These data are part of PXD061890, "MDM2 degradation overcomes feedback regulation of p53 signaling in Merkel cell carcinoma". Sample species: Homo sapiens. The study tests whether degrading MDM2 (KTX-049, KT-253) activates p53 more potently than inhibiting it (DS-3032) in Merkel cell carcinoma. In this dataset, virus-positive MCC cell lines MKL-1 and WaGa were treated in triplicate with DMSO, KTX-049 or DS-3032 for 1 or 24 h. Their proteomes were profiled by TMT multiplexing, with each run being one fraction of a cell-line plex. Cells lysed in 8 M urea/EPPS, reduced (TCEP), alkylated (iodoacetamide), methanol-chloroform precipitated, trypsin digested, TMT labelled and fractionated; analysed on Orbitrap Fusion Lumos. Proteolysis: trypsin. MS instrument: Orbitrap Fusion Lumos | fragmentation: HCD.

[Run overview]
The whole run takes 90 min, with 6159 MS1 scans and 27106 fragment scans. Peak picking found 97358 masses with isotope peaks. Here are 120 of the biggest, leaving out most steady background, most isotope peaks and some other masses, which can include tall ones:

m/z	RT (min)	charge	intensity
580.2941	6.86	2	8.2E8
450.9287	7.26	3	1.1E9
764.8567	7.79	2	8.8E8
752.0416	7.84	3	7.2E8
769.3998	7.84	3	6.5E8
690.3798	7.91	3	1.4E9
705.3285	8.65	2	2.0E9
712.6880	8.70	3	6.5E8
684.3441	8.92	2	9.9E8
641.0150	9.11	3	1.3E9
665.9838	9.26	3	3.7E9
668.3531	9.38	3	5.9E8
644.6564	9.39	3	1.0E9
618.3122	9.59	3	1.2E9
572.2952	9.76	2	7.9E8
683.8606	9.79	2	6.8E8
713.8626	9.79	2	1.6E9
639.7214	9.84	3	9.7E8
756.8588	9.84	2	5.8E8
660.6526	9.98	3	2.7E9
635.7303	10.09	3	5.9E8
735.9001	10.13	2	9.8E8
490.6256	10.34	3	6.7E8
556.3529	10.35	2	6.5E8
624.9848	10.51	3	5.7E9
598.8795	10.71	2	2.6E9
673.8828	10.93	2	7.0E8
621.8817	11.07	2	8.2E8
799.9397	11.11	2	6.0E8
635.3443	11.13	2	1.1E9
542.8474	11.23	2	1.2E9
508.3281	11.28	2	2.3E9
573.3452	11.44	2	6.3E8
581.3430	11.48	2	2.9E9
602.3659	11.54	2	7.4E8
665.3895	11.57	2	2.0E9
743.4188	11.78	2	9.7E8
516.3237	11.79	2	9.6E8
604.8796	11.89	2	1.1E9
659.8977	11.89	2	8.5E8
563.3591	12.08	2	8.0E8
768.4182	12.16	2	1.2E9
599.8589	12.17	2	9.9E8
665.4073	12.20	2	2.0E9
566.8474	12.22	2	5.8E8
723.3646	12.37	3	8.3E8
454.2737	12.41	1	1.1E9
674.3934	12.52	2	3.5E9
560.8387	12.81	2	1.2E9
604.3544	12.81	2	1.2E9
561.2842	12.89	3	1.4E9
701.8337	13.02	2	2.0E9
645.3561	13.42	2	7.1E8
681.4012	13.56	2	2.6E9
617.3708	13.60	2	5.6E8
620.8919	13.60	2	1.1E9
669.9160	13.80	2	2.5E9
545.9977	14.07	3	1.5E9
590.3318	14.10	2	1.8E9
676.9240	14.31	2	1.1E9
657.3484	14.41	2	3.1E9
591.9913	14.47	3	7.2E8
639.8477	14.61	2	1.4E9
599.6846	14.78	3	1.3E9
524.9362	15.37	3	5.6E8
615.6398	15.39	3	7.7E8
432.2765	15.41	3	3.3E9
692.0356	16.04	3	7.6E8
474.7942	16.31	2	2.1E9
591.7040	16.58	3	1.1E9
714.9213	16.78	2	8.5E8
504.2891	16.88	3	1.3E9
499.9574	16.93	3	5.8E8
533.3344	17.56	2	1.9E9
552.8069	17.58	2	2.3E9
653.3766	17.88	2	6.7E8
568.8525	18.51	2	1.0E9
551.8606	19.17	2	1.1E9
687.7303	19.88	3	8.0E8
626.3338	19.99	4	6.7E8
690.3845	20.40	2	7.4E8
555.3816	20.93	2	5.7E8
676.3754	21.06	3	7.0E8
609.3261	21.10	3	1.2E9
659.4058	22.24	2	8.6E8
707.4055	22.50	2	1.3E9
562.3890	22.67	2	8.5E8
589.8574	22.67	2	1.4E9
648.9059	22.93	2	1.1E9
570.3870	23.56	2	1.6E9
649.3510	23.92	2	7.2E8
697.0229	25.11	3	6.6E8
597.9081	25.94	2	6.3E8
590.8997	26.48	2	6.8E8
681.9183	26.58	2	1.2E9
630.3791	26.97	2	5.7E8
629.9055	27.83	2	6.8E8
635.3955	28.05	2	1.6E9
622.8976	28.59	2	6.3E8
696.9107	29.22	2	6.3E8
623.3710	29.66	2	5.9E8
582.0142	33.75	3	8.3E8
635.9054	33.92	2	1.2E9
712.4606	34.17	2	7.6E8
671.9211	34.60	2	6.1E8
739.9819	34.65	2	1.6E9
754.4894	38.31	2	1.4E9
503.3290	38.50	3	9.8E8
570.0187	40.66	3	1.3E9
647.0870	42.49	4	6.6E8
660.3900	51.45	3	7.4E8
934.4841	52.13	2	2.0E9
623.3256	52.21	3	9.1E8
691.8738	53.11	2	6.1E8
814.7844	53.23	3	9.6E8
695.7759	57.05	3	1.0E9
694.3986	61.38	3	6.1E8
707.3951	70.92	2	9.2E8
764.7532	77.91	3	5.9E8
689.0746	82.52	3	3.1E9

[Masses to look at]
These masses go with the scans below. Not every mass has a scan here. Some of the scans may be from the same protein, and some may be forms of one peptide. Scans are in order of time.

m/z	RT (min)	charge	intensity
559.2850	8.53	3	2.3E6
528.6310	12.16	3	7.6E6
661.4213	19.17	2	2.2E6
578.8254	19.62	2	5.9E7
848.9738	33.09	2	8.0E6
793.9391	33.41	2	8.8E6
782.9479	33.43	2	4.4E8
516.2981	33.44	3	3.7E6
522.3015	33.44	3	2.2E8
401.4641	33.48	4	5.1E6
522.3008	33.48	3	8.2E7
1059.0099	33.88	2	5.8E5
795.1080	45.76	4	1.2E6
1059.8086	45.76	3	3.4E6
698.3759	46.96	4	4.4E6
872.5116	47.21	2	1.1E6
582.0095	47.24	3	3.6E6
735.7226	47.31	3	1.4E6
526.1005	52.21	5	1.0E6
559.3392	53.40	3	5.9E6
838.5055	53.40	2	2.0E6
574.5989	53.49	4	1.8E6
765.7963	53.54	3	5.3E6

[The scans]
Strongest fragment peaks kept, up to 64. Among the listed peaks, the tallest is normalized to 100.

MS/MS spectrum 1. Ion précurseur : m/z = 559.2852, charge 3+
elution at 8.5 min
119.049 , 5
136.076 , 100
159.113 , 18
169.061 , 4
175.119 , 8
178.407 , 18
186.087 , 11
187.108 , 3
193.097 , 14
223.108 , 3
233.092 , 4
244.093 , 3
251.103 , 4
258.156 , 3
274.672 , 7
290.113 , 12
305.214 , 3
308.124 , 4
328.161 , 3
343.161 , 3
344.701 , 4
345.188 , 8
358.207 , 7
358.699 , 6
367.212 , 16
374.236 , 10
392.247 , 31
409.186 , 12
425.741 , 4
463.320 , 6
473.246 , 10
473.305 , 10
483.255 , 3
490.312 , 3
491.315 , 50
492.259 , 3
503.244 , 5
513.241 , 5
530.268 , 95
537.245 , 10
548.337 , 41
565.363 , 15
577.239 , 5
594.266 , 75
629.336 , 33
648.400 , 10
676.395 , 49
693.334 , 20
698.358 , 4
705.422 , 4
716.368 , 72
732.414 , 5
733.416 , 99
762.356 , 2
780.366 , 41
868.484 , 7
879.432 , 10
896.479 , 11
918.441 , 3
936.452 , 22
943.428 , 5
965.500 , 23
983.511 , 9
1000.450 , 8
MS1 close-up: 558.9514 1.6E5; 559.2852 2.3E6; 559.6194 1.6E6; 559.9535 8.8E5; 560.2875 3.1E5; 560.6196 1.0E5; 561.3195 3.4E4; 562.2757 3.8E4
Best match: (+304.21)-SVGQGYSVGQSM(+15.99)R (99%)
Protein: Activity-dependent neuroprotector homeobox protein (ADNP, Q9H2P0)
Marked peaks: 136.076 is imm. Y, 159.113 is internal-SV-28, 175.119 is y1, 186.087 is internal-GQ, 187.108 is internal-SV, 223.108 is internal-YS-28, 233.092 is internal-YS-18, 251.103 is internal-YS, 258.156 is y2-64, 290.113 is internal-GYS-18, 305.214 is tag ion, 308.124 is internal-GYS, 345.188 is y3-64, 392.247 is b1, 409.186 is y3, 463.320 is a2, 473.246 is y4-64, 473.305 is b2-18, 491.315 is b2, 530.268 is y5-64, 537.245 is y4, 548.337 is b3, 577.239 is y5-17, 594.266 is y5, 629.336 is y6-64, 648.400 is a4, 676.395 is b4, 693.334 is y6, 705.422 is a5, 716.368 is y7-64, 733.416 is b5, 762.356 is y7-18, 780.366 is y7, 868.484 is a6, 879.432 is y8-64, 896.479 is b6, 936.452 is y9-64, 943.428 is y8, 965.500 is b7-18, 983.511 is b7, 1000.450 is y9

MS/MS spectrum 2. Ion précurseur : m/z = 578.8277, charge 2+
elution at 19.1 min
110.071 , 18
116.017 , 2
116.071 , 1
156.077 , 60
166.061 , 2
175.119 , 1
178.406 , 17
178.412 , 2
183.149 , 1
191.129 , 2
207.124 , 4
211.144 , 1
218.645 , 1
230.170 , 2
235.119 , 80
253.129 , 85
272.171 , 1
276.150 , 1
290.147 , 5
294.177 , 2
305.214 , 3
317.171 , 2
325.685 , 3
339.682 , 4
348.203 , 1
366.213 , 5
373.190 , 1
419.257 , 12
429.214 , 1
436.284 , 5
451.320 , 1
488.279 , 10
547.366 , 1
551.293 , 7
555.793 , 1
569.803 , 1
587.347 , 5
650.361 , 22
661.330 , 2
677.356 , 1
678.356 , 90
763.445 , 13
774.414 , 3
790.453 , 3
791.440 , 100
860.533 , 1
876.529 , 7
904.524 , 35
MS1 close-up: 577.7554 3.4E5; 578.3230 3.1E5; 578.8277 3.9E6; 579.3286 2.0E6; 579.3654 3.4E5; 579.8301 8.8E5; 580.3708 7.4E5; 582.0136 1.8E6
Best match: (+304.21)-NC(+57.02)VILPH (98%)
Protein: Glyoxylate reductase/hydroxypyruvate reductase (GRHPR, Q9UBQ7)
Marked peaks: 110.071 is imm. H, 156.077 is y1, 183.149 is internal-LP-28, 211.144 is internal-LP, 235.119 is y2-18, 253.129 is y2, 305.214 is tag ion, 348.203 is y3-18, 366.213 is y3, 373.190 is internal-C(+57.02)VI, 419.257 is b1, 551.293 is a2, 650.361 is a3, 661.330 is b3-17, 678.356 is b3, 763.445 is a4, 774.414 is b4-17, 791.440 is b4, 876.529 is a5, 904.524 is b5

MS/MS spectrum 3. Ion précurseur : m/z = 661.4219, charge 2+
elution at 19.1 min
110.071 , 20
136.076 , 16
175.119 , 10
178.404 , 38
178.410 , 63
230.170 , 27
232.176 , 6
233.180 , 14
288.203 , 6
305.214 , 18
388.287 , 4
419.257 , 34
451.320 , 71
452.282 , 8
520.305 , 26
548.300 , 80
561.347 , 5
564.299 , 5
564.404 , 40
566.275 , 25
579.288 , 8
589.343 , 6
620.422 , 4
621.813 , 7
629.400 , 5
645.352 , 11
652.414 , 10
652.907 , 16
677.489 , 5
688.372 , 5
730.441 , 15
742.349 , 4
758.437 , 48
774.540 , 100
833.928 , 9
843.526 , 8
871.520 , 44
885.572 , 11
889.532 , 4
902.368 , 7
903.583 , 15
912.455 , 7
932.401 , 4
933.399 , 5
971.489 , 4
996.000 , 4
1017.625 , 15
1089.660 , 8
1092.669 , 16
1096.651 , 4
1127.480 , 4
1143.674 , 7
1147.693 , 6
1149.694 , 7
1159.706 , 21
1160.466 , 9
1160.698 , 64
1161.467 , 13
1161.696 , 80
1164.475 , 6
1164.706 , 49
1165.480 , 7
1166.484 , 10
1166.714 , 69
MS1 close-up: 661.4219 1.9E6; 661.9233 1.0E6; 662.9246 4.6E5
Best match: (+304.21)-GGEPLLK(+304.21) (98%)
Protein: Neprilysin (MME, P08473)
Marked peaks: 305.214 is tag ion, 419.257 is b2, 451.320 is y1, 520.305 is a3, 548.300 is b3, 564.404 is y2, 645.352 is b4, 652.414 is precursor-18^2, 652.907 is precursor-17^2, 677.489 is y3, 730.441 is a5, 758.437 is b5, 774.540 is y4, 843.526 is a6, 871.520 is b6, 885.572 is y5-18, 903.583 is y5

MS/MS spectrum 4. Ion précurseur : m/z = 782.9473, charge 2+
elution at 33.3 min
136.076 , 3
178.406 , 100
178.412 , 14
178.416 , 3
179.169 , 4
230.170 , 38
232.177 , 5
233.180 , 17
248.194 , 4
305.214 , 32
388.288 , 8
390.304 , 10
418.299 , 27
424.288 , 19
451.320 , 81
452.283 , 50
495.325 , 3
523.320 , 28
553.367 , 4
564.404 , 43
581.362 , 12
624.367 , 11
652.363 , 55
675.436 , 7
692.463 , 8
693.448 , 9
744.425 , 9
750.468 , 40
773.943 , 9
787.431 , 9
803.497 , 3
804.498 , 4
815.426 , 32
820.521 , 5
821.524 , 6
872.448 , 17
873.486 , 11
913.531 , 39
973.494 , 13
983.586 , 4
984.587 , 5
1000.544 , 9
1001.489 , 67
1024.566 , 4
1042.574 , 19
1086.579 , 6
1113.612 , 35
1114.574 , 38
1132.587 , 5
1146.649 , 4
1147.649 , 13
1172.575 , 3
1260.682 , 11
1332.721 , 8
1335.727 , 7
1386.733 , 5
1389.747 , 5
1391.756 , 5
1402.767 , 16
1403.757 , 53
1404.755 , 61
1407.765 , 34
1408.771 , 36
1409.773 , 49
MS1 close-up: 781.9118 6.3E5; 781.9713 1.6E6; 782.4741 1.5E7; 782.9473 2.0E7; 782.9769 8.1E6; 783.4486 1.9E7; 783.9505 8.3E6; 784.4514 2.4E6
Best match: (+304.21)-FAEYGEIK(+304.21) (99%)
Protein: RNA-binding protein 8A (RBM8A, Q9Y5S9)
Marked peaks: 136.076 is imm. Y, 305.214 is tag ion, 424.288 is a1, 451.320 is y1, 452.283 is b1, 495.325 is a2, 523.320 is b2, 564.404 is y2, 624.367 is a3, 652.363 is b3, 675.436 is y3-18, 693.448 is y3, 750.468 is y4, 773.943 is precursor-18^2, 787.431 is a4, 815.426 is b4, 872.448 is b5, 913.531 is y5, 973.494 is a6, 1001.489 is b6, 1024.566 is y6-18, 1042.574 is y6, 1086.579 is a7, 1113.612 is y7, 1114.574 is b7

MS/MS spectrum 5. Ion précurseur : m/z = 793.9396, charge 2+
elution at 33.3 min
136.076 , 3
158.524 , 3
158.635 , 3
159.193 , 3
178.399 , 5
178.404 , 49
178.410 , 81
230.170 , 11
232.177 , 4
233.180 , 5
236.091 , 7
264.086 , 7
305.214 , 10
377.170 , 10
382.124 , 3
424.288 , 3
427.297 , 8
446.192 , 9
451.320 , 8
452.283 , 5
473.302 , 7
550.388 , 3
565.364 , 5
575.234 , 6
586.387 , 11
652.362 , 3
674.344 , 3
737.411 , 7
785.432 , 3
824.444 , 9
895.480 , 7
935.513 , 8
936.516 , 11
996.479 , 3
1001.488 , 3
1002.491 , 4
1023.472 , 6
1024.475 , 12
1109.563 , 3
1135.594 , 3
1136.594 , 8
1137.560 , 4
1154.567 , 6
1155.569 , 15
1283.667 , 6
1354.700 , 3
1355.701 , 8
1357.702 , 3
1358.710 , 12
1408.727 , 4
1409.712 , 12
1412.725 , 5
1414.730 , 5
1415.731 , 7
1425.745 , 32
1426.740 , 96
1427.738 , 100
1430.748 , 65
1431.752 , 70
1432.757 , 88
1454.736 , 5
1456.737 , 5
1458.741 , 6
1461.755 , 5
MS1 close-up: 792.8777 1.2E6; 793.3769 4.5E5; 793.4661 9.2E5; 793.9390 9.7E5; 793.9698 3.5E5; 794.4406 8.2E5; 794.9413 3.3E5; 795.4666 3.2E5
Best match: unidentified

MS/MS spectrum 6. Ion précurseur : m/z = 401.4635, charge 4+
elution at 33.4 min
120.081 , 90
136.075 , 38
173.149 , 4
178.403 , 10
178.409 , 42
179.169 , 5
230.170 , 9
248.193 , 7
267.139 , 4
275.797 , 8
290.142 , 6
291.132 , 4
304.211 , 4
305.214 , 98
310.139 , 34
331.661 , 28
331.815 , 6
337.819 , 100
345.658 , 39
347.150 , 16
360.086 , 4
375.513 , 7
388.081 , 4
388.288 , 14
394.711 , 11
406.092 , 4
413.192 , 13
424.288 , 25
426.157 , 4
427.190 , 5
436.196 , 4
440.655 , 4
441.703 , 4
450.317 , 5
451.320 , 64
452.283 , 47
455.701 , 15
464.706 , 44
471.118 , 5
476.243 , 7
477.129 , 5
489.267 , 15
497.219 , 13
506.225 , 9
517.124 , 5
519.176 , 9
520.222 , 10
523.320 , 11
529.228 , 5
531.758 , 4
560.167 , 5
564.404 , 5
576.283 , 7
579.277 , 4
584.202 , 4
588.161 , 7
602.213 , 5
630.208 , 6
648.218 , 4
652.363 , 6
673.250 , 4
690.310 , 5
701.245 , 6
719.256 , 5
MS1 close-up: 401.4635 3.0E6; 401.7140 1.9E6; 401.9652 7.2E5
Best match: unidentified

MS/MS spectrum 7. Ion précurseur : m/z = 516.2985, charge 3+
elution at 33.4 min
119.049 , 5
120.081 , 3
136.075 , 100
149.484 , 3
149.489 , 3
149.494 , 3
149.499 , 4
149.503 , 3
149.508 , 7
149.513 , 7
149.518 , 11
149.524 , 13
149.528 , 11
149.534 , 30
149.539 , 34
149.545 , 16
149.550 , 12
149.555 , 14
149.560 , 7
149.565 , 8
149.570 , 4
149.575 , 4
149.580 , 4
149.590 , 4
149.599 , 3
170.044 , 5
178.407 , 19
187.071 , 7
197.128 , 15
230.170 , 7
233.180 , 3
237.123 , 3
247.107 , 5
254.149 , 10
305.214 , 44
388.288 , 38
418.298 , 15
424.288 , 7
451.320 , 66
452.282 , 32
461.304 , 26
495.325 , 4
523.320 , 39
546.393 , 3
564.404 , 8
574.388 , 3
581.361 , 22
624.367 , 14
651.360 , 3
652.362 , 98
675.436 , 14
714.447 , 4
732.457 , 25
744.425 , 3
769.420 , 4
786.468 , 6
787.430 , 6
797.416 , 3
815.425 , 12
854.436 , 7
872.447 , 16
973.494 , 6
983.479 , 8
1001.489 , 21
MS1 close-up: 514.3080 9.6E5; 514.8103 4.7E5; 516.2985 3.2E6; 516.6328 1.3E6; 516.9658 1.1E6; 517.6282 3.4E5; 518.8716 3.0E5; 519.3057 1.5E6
Relative to scan 4, the neutral mass is about 18.01 Da lighter. The peaks in common include that scan's b1, b2, b3, b4, b5, y1 and y2. Moved by the same mass: scan 4's b6 to 983.479, y3 to 675.436, y4 to 732.457.
Best match: (+304.21)-FAEYGE(-18.01)IK(+304.21) (90%)
Protein: RNA-binding protein 8A (RBM8A, Q9Y5S9)
Marked peaks: 120.081 is imm. F, 136.075 is imm. Y, 305.214 is tag ion, 424.288 is a1, 451.320 is y1, 452.282 is b1, 495.325 is a2, 523.320 is b2, 546.393 is y2-18, 564.404 is y2, 624.367 is a3, 652.362 is b3, 675.436 is y3, 714.447 is y4-18, 732.457 is y4, 787.430 is a4, 797.416 is b4-18, 815.425 is b4, 854.436 is b5-18, 872.447 is b5, 983.479 is b6

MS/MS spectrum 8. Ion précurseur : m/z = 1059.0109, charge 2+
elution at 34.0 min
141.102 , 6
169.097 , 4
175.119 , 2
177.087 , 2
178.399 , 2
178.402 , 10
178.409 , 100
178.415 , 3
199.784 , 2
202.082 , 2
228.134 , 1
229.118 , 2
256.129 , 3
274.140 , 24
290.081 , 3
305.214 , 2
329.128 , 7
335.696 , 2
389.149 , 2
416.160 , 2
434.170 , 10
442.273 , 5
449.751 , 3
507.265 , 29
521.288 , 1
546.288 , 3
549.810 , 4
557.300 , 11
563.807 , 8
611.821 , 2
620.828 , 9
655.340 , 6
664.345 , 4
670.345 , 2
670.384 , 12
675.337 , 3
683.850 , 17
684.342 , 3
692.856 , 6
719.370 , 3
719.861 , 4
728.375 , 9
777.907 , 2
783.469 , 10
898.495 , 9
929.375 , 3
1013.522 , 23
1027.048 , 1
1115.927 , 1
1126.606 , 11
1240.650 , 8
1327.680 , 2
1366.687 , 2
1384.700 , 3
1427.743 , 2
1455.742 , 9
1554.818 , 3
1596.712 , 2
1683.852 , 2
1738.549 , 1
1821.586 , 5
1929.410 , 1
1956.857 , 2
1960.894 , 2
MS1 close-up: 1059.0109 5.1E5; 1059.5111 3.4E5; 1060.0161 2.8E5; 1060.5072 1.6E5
Best match: (+304.21)-HDIIDDINSGAVEC(+57.02)PAS (99%)
Protein: Large ribosomal subunit protein uL11 (RPL12, P30050)
Marked peaks: 141.102 is internal-PA-28, 169.097 is internal-PA, 177.087 is y2, 202.082 is internal-NS, 228.134 is internal-IN, 229.118 is internal-DI, 256.129 is y3-18, 274.140 is y3, 290.081 is internal-EC(+57.02), 305.214 is tag ion, 329.128 is internal-C(+57.02)PA, 389.149 is internal-VEC(+57.02), 416.160 is y4-18, 434.170 is y4, 442.273 is b1, 557.300 is b2, 611.821 is b8-18^2, 620.828 is b8^2, 655.340 is b9-18^2, 664.345 is b9^2, 670.384 is b3, 683.850 is b10-18^2, 684.342 is b10-17^2, 692.856 is b10^2, 719.370 is b11-18^2, 719.861 is b11-17^2, 728.375 is b11^2, 777.907 is b12^2, 783.469 is b4, 898.495 is b5, 1013.522 is b6, 1126.606 is b7, 1240.650 is b8, 1327.680 is b9, 1366.687 is b10-18, 1384.700 is b10, 1427.743 is a11, 1455.742 is b11, 1554.818 is b12, 1683.852 is b13

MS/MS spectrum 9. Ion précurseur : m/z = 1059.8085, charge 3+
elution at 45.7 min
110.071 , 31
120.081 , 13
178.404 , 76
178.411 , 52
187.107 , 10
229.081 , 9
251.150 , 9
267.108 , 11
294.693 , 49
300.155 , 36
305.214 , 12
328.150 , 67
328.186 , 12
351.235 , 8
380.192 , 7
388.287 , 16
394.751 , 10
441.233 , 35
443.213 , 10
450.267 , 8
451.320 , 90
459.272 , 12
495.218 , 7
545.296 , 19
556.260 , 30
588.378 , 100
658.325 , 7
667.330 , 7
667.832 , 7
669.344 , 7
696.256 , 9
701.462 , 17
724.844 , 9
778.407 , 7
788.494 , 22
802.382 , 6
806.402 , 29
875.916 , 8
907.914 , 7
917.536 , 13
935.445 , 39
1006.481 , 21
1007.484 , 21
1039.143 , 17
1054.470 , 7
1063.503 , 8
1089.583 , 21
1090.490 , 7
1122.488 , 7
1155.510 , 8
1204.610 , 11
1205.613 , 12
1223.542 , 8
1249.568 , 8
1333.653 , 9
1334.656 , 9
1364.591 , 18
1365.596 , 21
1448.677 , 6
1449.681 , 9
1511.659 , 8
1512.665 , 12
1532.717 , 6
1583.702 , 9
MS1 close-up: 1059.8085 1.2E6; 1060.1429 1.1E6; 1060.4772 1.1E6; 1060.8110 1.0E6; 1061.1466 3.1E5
Best match: (+42.01)-ADVLDLHEAGGEDFAM(+15.99)DEDGDESIHK(+304.21) (99%)
Protein: RNA-binding protein 8A (RBM8A, Q9Y5S9)
Marked peaks: 110.071 is imm. H, 120.081 is imm. F, 229.081 is b2, 251.150 is internal-LH, 267.108 is internal-HE, 294.693 is y2^2, 300.155 is a3, 305.214 is tag ion, 328.150 is b3, 328.186 is internal-DVL, 351.235 is y3^2, 380.192 is internal-LHE, 394.751 is y4^2, 441.233 is b4, 443.213 is internal-DVLD, 450.267 is y5-18^2, 451.320 is y1, 459.272 is y5^2, 495.218 is internal-DLHE, 545.296 is y7^2, 556.260 is b5, 588.378 is y2, 658.325 is y9-18^2, 667.330 is y9^2, 667.832 is y9^2+i, 669.344 is b6, 701.462 is y3, 724.844 is y10^2, 778.407 is a7, 788.494 is y4, 806.402 is b7, 917.536 is y5, 935.445 is b8, 1006.481 is b9, 1007.484 is b9+i, 1063.503 is b10, 1089.583 is y7, 1204.610 is y8, 1205.613 is y8+i, 1249.568 is b12, 1333.653 is y9, 1334.656 is y9+i, 1364.591 is b13, 1365.596 is b13+i, 1448.677 is y10, 1449.681 is y10+i, 1511.659 is b14, 1512.665 is b14+i

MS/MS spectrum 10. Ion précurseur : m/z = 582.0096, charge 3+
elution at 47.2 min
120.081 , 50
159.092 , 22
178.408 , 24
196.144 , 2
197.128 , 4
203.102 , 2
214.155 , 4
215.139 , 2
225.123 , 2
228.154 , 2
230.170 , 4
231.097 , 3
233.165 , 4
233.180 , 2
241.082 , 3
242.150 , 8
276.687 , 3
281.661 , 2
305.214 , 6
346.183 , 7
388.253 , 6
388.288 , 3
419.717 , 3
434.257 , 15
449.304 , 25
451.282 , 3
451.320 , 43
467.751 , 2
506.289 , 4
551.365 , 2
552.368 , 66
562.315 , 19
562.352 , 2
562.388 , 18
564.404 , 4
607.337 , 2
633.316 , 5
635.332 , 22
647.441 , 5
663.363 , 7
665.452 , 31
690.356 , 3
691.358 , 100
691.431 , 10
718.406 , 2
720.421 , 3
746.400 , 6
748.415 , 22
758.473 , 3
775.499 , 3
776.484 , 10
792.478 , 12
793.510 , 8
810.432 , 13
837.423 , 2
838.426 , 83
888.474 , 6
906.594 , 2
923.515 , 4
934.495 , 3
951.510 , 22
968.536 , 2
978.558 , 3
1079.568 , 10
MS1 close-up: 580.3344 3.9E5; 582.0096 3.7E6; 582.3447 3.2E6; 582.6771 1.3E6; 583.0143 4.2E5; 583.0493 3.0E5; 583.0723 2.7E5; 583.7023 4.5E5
Best match: (+304.21)-EQEFLQLTK(+304.21) (99%)
Protein: Kelch repeat and BTB domain-containing protein 8 (KBTBD8, Q8NFY9)
Marked peaks: 120.081 is imm. F, 197.128 is internal-LT-18, 214.155 is internal-LQ-28, 215.139 is internal-LT, 242.150 is internal-LQ, 276.687 is y2^2, 305.214 is tag ion, 388.253 is y4-18^2, 434.257 is b1, 451.320 is y1, 552.368 is y2, 562.315 is b2, 647.441 is y3-18, 663.363 is a3, 665.452 is y3, 691.358 is b3, 775.499 is y4-18, 776.484 is y4-17, 793.510 is y4, 810.432 is a4, 838.426 is b4, 906.594 is y5, 923.515 is a5, 951.510 is b5, 1079.568 is b6

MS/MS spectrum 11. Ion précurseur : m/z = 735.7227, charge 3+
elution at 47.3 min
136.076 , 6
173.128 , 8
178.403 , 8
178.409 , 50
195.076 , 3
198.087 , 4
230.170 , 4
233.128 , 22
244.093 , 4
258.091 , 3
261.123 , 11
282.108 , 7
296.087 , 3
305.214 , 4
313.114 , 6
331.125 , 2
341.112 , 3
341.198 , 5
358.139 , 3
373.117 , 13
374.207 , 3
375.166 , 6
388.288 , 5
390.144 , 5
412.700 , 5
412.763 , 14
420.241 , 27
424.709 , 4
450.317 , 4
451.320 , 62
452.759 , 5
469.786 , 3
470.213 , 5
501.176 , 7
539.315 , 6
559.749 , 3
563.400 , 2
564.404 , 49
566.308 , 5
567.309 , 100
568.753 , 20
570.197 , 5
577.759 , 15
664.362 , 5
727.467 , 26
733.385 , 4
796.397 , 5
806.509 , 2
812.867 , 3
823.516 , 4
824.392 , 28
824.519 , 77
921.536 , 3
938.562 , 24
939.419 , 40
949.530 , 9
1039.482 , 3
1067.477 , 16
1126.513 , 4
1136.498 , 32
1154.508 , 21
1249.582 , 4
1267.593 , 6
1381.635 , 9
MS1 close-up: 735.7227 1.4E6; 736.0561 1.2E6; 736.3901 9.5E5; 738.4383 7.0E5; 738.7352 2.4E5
Best match: (+304.21)-DFPC(+57.02)DQSINPYLK(+304.21) (99%)
Protein: Kelch repeat and BTB domain-containing protein 8 (KBTBD8, Q8NFY9)
Marked peaks: 136.076 is imm. Y, 233.128 is internal-PY-28, 244.093 is internal-DQ, 258.091 is internal-PC(+57.02), 261.123 is internal-PY, 305.214 is tag ion, 313.114 is internal-DQS-18, 331.125 is internal-DQS, 373.117 is internal-PC(+57.02)D, 374.207 is internal-PYL, 375.166 is internal-NPY, 412.763 is y4^2, 420.241 is b1, 451.320 is y1, 469.786 is y5^2, 501.176 is internal-PC(+57.02)DQ, 539.315 is a2, 564.404 is y2, 567.309 is b2, 664.362 is b3, 727.467 is y3, 796.397 is a4, 806.509 is y4-18, 824.392 is b4, 824.519 is y4, 921.536 is y5-17, 938.562 is y5, 939.419 is b5, 1039.482 is a6, 1067.477 is b6, 1126.513 is a7, 1136.498 is b7-18, 1154.508 is b7, 1249.582 is b8-18, 1267.593 is b8, 1381.635 is b9

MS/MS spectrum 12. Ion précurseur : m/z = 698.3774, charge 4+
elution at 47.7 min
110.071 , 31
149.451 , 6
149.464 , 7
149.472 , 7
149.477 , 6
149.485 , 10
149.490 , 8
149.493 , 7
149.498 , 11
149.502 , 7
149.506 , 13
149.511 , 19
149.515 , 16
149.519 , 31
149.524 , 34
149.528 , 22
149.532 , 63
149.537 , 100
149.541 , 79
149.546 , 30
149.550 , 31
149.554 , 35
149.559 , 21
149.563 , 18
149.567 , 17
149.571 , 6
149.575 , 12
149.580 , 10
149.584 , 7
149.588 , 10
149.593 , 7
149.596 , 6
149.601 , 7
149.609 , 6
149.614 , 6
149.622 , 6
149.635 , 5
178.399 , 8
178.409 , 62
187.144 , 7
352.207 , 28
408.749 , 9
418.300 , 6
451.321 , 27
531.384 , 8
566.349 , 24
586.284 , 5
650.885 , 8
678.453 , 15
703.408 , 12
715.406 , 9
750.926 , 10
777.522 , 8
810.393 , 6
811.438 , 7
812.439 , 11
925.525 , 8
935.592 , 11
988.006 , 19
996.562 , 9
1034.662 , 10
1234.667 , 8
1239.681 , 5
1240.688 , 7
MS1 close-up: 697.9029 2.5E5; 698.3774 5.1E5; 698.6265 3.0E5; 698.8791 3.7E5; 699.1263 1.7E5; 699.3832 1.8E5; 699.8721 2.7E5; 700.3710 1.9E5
Best match: (+304.21)-ILFVTGVHEEATEEDIHDK(+304.21) (99%)
Protein: RNA-binding protein 8A (RBM8A, Q9Y5S9)
Marked peaks: 110.071 is imm. H, 352.207 is y3^2, 408.749 is y4^2, 418.300 is b1, 451.321 is y1, 531.384 is b2, 566.349 is y2, 586.284 is y12^3, 650.885 is b9^2, 678.453 is b3, 703.408 is y3, 715.406 is b10^2, 750.926 is b11^2, 777.522 is b4, 810.393 is y11^2, 935.592 is b6, 988.006 is b15^2, 1034.662 is b7

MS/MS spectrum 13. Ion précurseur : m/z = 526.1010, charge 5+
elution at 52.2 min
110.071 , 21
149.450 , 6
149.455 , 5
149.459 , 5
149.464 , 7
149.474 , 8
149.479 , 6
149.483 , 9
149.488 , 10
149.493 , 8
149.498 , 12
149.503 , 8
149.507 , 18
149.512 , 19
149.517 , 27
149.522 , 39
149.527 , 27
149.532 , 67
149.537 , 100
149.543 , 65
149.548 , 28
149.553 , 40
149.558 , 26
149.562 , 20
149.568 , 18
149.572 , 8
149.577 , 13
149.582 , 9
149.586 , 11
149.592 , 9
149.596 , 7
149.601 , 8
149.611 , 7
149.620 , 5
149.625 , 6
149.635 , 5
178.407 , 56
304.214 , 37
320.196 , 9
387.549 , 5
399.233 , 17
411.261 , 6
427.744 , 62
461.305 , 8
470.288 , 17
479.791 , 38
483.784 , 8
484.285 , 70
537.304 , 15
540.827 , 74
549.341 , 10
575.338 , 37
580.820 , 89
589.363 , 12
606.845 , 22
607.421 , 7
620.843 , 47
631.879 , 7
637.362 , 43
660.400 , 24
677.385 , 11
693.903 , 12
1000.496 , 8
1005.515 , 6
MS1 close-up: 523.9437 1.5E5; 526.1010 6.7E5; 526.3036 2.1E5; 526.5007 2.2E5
Best match: (+304.21)-GVAGAHGLLC(+57.02)LLSDHVDK(+304.21)R (99%)
Protein: Glyoxylate reductase/hydroxypyruvate reductase (GRHPR, Q9UBQ7)
Marked peaks: 110.071 is imm. H, 304.214 is y2^2, 320.196 is y5^3, 387.549 is y7^3, 399.233 is b6^2, 411.261 is y4^2, 427.744 is b7^2, 461.305 is b2, 479.791 is y5^2, 484.285 is b8^2, 537.304 is y6^2, 540.827 is b9^2, 580.820 is y7^2, 589.363 is b4, 607.421 is y2, 620.843 is b10^2, 637.362 is y8^2, 660.400 is b5, 677.385 is b11^2, 693.903 is y9^2

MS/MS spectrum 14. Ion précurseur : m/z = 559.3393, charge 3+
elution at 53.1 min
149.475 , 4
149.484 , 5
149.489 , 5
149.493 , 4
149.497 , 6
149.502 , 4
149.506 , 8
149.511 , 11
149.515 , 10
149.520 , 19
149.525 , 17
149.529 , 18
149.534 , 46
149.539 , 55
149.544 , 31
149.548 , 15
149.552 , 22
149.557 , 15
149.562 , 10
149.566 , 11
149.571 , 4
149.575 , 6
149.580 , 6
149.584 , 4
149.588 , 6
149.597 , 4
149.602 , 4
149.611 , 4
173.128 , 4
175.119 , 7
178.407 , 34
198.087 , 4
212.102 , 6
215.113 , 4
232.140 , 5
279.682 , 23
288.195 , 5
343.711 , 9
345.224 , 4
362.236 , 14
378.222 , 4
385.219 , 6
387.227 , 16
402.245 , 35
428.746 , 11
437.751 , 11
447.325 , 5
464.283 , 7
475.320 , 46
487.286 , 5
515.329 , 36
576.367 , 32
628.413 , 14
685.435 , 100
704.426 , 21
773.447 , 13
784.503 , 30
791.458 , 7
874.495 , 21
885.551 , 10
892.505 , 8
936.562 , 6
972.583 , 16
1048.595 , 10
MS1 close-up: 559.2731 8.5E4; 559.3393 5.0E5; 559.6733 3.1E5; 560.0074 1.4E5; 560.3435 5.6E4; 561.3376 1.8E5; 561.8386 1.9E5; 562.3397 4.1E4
Best match: (+304.21)-GLTQSTVGIIGLGR (99%)
Protein: Glyoxylate reductase/hydroxypyruvate reductase (GRHPR, Q9UBQ7)
Marked peaks: 175.119 is y1, 215.113 is y2-17, 232.140 is y2, 345.224 is y3, 362.236 is b1, 385.219 is y4-17, 402.245 is y4, 447.325 is a2, 475.320 is b2, 515.329 is y5, 576.367 is b3, 628.413 is y6, 685.435 is y7, 704.426 is b4, 773.447 is b5-18, 784.503 is y8, 791.458 is b5, 874.495 is b6-18, 885.551 is y9, 892.505 is b6, 972.583 is y10, 1048.595 is b8

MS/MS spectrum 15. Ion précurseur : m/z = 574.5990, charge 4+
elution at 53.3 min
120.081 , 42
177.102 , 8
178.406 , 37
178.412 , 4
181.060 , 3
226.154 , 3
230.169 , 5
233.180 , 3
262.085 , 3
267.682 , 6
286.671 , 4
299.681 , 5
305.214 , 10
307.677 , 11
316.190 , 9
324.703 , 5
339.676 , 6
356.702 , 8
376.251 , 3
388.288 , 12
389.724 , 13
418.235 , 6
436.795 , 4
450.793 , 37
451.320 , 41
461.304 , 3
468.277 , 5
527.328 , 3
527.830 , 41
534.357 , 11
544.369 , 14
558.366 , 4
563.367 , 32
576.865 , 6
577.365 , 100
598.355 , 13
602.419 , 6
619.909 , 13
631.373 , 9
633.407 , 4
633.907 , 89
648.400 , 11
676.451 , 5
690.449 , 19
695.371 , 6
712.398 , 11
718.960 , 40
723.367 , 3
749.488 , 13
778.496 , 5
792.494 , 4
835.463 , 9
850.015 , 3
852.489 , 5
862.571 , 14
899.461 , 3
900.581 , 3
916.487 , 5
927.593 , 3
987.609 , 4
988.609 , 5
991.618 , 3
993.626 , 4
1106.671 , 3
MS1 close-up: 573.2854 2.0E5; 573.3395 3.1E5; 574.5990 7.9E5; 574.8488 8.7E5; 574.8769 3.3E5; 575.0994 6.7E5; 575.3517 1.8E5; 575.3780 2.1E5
Best match: (+304.21)-YK(+304.21)PGVLLGFNM(+15.99)K(+304.21) (99%)
Protein: Activity-dependent neuroprotector homeobox protein (ADNP, Q9H2P0)
Marked peaks: 120.081 is imm. F, 262.085 is internal-NM(+15.99), 267.682 is y2-64^2, 299.681 is y2^2, 305.214 is tag ion, 324.703 is y3-64^2, 356.702 is y3^2, 450.793 is b2^2, 451.320 is y1, 468.277 is b1, 527.830 is b4^2, 534.357 is y2-64, 577.365 is b5^2, 598.355 is y2, 633.907 is b6^2, 648.400 is y3-64, 690.449 is b7^2, 695.371 is y3-17, 712.398 is y3, 718.960 is b8^2, 792.494 is b9^2, 852.489 is y5-64, 899.461 is y5-17, 900.581 is b2, 916.487 is y5

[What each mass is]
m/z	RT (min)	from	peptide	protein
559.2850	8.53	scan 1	(+304.21)-SVGQGYSVGQSM(+15.99)R	ADNP
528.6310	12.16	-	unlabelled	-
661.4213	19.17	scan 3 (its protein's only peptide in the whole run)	(+304.21)-GGEPLLK(+304.21)	MME (rests on one peptide)
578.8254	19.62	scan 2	(+304.21)-NC(+57.02)VILPH	GRHPR
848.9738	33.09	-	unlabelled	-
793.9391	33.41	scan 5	unlabelled	-
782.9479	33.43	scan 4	(+304.21)-FAEYGEIK(+304.21)	RBM8A
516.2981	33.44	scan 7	(+304.21)-FAEYGE(-18.01)IK(+304.21)	RBM8A
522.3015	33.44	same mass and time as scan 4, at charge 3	(+304.21)-FAEYGEIK(+304.21)	RBM8A
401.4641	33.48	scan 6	unlabelled	-
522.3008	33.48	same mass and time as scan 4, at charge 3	(+304.21)-FAEYGEIK(+304.21)	RBM8A
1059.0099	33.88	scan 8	(+304.21)-HDIIDDINSGAVEC(+57.02)PAS	RPL12
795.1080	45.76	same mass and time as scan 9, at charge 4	(+42.01)-ADVLDLHEAGGEDFAM(+15.99)DEDGDESIHK(+304.21)	RBM8A
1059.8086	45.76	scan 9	(+42.01)-ADVLDLHEAGGEDFAM(+15.99)DEDGDESIHK(+304.21)	RBM8A
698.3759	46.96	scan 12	(+304.21)-ILFVTGVHEEATEEDIHDK(+304.21)	RBM8A
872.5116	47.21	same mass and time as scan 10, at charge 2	(+304.21)-EQEFLQLTK(+304.21)	KBTBD8
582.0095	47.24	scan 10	(+304.21)-EQEFLQLTK(+304.21)	KBTBD8
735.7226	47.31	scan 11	(+304.21)-DFPC(+57.02)DQSINPYLK(+304.21)	KBTBD8
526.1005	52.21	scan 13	(+304.21)-GVAGAHGLLC(+57.02)LLSDHVDK(+304.21)R	GRHPR
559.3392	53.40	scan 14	(+304.21)-GLTQSTVGIIGLGR	GRHPR
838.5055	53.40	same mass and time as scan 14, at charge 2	(+304.21)-GLTQSTVGIIGLGR	GRHPR
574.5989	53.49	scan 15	(+304.21)-YK(+304.21)PGVLLGFNM(+15.99)K(+304.21)	ADNP
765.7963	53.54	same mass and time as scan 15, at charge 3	(+304.21)-YK(+304.21)PGVLLGFNM(+15.99)K(+304.21)	ADNP

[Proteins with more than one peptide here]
- Scans 1 and 15: 2 peptides of Activity-dependent neuroprotector homeobox protein (ADNP, Q9H2P0). These scans cover residues 336-348 and 818-829 of its 1102 residues.
- Scans 2, 13 and 14: 3 peptides of Glyoxylate reductase/hydroxypyruvate reductase (GRHPR, Q9UBQ7). These scans cover residues 48-66, 150-163 and 287-293 of its 328 residues.
- Scans 4, 7, 9 and 12: 3 peptides of RNA-binding protein 8A (RBM8A, Q9Y5S9). These scans cover residues 2-27 and 74-100 of its 174 residues.
- Scans 10 and 11: 2 peptides of Kelch repeat and BTB domain-containing protein 8 (KBTBD8, Q8NFY9). These scans cover residues 185-193 and 514-526 of its 601 residues.